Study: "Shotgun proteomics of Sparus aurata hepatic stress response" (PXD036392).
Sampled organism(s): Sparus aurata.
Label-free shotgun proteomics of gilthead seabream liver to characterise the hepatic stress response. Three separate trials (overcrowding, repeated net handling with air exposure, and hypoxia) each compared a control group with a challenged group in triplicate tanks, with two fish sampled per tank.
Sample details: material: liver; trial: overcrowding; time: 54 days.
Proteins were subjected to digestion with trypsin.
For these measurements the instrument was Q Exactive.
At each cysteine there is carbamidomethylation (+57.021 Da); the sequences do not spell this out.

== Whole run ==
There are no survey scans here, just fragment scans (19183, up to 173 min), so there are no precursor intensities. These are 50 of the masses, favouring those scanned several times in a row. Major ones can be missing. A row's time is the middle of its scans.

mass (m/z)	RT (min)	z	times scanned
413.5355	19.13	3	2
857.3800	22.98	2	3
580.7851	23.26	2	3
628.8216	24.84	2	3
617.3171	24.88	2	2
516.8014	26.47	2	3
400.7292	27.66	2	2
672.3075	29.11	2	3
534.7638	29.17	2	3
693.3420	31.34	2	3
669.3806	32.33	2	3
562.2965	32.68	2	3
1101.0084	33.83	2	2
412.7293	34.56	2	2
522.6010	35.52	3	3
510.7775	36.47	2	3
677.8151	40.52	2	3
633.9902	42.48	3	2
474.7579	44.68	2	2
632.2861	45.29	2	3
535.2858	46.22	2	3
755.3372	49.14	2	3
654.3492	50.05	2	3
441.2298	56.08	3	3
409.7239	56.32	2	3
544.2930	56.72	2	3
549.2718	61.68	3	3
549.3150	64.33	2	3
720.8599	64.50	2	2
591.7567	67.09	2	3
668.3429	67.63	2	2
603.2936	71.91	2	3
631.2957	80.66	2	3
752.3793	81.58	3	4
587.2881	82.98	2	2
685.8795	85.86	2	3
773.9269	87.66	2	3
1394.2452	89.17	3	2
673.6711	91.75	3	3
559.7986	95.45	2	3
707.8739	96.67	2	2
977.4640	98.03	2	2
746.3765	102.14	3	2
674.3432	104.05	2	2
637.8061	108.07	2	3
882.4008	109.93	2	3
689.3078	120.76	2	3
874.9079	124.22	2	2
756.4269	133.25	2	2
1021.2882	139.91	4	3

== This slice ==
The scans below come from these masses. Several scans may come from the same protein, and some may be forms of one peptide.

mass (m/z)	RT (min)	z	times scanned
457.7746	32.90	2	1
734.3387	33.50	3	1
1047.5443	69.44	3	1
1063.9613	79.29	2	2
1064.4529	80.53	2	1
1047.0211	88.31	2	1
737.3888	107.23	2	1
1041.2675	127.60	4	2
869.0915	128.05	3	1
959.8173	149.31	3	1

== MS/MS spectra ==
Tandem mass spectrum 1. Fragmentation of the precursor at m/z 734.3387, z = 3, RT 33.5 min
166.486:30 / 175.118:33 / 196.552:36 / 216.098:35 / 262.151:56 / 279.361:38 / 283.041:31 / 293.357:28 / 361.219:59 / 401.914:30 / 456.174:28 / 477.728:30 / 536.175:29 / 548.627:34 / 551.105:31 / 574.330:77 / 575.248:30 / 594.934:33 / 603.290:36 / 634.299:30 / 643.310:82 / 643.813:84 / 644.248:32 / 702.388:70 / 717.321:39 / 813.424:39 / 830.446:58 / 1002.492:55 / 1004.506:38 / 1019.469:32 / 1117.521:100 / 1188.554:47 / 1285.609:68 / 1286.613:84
Likeliest peptide: TNETGAAAAEPAN(deam)GDQQNVVSR, 0.99
Interpreted peaks: 175.118 y1; 216.098 b2; 262.151 y2; 361.219 y3; 456.174 internal-PAN(deam)GD; 574.330 y5; 634.299 y12-H2O++; 643.310 y12++; 643.813 y12++ 13C; 702.388 y6; 813.424 y7-NH3; 830.446 y7; 1002.492 y9; 1117.521 y10; 1188.554 y11; 1285.609 y12; 1286.613 y12 13C

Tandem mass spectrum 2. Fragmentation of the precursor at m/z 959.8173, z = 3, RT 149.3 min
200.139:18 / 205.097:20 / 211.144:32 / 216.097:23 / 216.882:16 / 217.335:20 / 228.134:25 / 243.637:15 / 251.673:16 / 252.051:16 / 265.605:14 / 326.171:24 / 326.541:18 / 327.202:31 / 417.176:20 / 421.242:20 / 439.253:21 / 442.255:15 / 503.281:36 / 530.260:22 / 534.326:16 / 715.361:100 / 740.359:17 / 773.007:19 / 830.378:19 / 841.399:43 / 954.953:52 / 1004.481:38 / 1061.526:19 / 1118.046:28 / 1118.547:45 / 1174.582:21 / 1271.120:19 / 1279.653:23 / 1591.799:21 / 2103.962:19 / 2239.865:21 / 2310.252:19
Likeliest peptide: GFDPLLNLVLDGTIEYMRDPDDQLK, 0.90
Interpreted peaks: 200.139 internal-LN-CO; 205.097 b2; 211.144 internal-PL; 228.134 internal-LN; 326.171 internal-DPL; 327.202 internal-NLV; 417.176 b4; 439.253 internal-DPLL; 503.281 y4; 530.260 b5; 715.361 y6; 740.359 b7-NH3; 830.378 y7; 954.953 y16++; 1004.481 y17++; 1118.046 y19++; 1118.547 y19++ 13C; 1174.582 y20++; 1279.653 y22++

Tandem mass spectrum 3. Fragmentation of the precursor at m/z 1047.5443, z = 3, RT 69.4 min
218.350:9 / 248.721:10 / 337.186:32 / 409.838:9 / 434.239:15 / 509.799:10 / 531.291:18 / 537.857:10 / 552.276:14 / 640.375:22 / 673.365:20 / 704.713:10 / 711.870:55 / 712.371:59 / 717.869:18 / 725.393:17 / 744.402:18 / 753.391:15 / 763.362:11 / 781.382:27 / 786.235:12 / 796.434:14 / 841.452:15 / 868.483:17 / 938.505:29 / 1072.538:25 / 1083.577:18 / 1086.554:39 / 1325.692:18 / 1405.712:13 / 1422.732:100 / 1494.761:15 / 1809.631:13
Likeliest peptide: AAGPSPAASAPPPPPPAAAAAPPAAPGSSYPTHLK, 0.60
Interpreted peaks: 337.186 internal-PPAA; 434.239 internal-PPPAA; 531.291 internal-PPPPAA; 552.276 b7; 711.870 y14++; 712.371 y14++ 13C; 753.391 a10; 781.382 b10; 1072.538 b13; 1083.577 y23++; 1086.554 y10; 1325.692 y13; 1405.712 y14-NH3; 1422.732 y14

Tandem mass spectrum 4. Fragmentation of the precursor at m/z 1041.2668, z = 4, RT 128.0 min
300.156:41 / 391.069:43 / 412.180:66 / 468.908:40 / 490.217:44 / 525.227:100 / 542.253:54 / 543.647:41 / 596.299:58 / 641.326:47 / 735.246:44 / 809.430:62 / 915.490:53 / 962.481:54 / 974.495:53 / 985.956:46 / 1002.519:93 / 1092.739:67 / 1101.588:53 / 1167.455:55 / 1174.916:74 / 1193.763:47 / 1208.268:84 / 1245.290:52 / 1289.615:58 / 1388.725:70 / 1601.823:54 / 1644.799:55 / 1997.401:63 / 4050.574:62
Likeliest peptide: ALDNQVYVATASPARDETASYVAWGHSTVVSPWGEVISK, 0.60
Interpreted peaks: 300.156 b3; 525.227 b5-NH3; 542.253 b5; 641.326 b6; 915.490 y8; 974.495 b9; 1002.519 y9; 1101.588 y10; 1388.725 y13

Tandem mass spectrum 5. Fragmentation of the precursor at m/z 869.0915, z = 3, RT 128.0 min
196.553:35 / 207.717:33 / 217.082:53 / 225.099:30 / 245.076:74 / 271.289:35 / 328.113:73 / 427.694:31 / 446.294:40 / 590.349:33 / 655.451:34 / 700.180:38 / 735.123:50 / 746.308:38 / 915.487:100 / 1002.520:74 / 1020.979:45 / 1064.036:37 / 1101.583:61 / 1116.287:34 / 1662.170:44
Likeliest peptide: DETASYVAWGHSTVVSPWGEVISK, 0.60
Interpreted peaks: 217.082 a2; 225.099 internal-HS; 245.076 b2; 328.113 b3-H2O; 446.294 y4; 915.487 y8; 1002.520 y9; 1101.583 y10

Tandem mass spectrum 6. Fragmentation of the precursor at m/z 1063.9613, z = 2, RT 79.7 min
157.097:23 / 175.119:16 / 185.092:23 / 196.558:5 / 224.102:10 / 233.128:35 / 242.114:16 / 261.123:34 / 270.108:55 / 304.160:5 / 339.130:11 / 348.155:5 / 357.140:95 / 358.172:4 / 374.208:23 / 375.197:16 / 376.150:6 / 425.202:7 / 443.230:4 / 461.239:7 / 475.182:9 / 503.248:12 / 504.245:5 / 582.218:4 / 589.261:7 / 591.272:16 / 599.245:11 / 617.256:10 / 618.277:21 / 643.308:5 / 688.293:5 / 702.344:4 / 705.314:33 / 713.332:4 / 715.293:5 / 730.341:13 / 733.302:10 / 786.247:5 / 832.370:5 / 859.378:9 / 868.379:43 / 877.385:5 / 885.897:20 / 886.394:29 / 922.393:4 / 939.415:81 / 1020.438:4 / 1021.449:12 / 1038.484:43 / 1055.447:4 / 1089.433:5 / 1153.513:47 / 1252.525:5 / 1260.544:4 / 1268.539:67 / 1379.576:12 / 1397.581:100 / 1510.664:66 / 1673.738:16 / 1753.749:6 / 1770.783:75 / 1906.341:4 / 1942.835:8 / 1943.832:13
Likeliest peptide: SPGDPYLEDDVAYNSEAER, 0.99
Interpreted peaks: 157.097 a2; 175.119 y1; 185.092 b2; 224.102 b3-H2O; 233.128 internal-PY-CO; 242.114 b3; 261.123 internal-PY; 270.108 internal-PGD; 304.160 y2; 339.130 b4-H2O; 357.140 b4; 358.172 y3-NH3; 374.208 internal-PYL; 375.197 y3; 376.150 internal-DPY; 503.248 internal-PYLE; 504.245 y4; 589.261 a6; 591.272 y5; 599.245 b6-H2O; 617.256 b6; 618.277 internal-PYLED; 643.308 internal-PGDPYL; 688.293 y6-NH3; 702.344 a7; 705.314 y6; 730.341 b7; 733.302 internal-PYLEDD; 859.378 b8; 868.379 y7; 877.385 y15-NH3++; 885.897 y15++; 886.394 y15++ 13C; 922.393 y8-NH3; 939.415 y8; 1020.438 y18++; 1021.449 y9-NH3; 1038.484 y9; 1055.447 prec-NH3++; 1089.433 b10; 1153.513 y10; 1268.539 y11; 1379.576 y12-H2O; 1397.581 y12; 1510.664 y13; 1673.738 y14; 1753.749 y15-NH3; 1770.783 y15; 1942.835 y17; 1943.832 y17 13C

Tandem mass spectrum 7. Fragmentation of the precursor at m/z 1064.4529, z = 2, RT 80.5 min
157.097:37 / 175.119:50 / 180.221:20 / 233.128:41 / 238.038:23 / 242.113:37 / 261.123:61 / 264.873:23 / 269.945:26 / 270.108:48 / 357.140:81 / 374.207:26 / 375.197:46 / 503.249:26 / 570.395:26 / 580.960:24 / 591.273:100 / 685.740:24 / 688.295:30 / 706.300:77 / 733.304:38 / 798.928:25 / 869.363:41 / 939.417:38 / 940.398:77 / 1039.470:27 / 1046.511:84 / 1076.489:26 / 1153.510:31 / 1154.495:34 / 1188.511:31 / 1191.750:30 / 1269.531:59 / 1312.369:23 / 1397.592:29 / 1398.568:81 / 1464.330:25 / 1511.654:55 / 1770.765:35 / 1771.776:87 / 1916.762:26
Relative to scan 6, the neutral mass is about 0.98 Da heavier. Recurring here: scan 6's b3, b4, y1, y3 and y5. Moved by the same mass: scan 6's y6 to 706.300, y7 to 869.363, y8 to 940.398, y9 to 1039.470, y10 to 1154.495.
Likeliest peptide: SPGDPYLEDDVAYN(deam)SEAER, 0.99
Interpreted peaks: 157.097 a2; 175.119 y1; 233.128 internal-PY-CO; 242.113 b3; 261.123 internal-PY; 270.108 internal-PGD; 357.140 b4; 374.207 internal-PYL; 375.197 y3; 503.249 internal-PYLE; 591.273 y5; 688.295 y6-H2O; 706.300 y6; 733.304 internal-PYLEDD; 869.363 y7; 940.398 y8; 1039.470 y9; 1154.495 y10; 1188.511 b11; 1269.531 y11; 1398.568 y12; 1511.654 y13; 1771.776 y15

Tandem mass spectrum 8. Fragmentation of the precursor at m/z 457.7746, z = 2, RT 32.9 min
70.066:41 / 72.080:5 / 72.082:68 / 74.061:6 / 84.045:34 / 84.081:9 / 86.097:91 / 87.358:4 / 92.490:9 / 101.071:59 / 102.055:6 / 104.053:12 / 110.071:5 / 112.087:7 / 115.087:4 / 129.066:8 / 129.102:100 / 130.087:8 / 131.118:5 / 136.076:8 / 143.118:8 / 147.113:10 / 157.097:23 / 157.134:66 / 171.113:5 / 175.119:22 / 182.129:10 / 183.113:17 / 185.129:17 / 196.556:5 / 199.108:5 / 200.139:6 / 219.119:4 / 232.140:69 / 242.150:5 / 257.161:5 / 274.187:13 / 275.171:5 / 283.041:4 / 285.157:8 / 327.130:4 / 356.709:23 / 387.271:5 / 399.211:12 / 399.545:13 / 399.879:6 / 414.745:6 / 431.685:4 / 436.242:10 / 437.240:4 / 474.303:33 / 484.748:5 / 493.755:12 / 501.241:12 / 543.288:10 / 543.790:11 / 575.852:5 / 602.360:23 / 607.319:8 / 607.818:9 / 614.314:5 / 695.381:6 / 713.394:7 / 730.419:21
Likeliest peptide: ALQQSLVR, 0.99
Interpreted peaks: 72.082 imm. V; 84.045 imm. Q-NH3; 86.097 imm. L/I; 101.071 imm. Q; 112.087 imm. R-NH3; 157.134 a2; 175.119 y1; 185.129 b2; 257.161 y2-NH3; 274.187 y2; 356.709 y6-H2O++; 387.271 y3; 474.303 y4; 602.360 y5; 713.394 y6-NH3; 730.419 y6

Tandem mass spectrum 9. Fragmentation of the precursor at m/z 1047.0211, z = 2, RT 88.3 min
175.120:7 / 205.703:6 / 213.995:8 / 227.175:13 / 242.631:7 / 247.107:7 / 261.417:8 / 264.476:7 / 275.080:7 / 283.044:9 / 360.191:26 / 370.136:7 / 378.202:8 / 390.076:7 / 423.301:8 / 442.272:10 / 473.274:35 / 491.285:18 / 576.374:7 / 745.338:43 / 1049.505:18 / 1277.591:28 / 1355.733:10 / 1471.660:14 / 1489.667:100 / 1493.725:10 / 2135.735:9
Likeliest peptide: no reliable match

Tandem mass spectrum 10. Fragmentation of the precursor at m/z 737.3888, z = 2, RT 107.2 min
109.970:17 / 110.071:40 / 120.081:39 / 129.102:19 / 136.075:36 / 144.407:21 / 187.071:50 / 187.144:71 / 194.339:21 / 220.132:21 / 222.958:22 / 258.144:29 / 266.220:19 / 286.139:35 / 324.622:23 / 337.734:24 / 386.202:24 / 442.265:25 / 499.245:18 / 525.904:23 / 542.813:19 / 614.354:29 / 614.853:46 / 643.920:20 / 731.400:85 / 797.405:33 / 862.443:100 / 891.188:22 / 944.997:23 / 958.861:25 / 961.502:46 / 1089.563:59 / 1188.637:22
Likeliest peptide: DAVVGAVMGGVELTR, 0.90
Interpreted peaks: 187.071 b2; 258.144 a3; 286.139 b3; 731.400 y7; 862.443 y8; 961.502 y9; 1089.563 y11; 1188.637 y12

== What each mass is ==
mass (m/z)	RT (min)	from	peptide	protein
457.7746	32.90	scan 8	ALQQSLVR	plin3
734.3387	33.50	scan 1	TNETGAAAAEPAN(deam)GDQQNVVSR	plin3
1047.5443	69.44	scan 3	AAGPSPAASAPPPPPPAAAAAPPAAPGSSYPTHLK (uncertain)	DLAT, if the peptide is right
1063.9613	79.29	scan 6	SPGDPYLEDDVAYNSEAER	Metalloendopeptidase (A0A671X9Q6)
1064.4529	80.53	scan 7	SPGDPYLEDDVAYN(deam)SEAER	Metalloendopeptidase (A0A671X9Q6)
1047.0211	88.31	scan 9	unknown	-
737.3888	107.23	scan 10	DAVVGAVMGGVELTR	plin3
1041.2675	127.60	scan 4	ALDNQVYVATASPARDETASYVAWGHSTVVSPWGEVISK (uncertain)	NIT2, if the peptide is right
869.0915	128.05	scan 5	DETASYVAWGHSTVVSPWGEVISK (uncertain)	NIT2, if the peptide is right
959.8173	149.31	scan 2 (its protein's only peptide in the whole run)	GFDPLLNLVLDGTIEYMRDPDDQLK	LSM7 (rests on one peptide)

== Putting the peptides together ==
- Scans 1, 8 and 10: 3 peptides of Perilipin (plin3, A0A671XBN6). These scans cover residues 7-28, 134-148 and 228-235 of its 426 residues.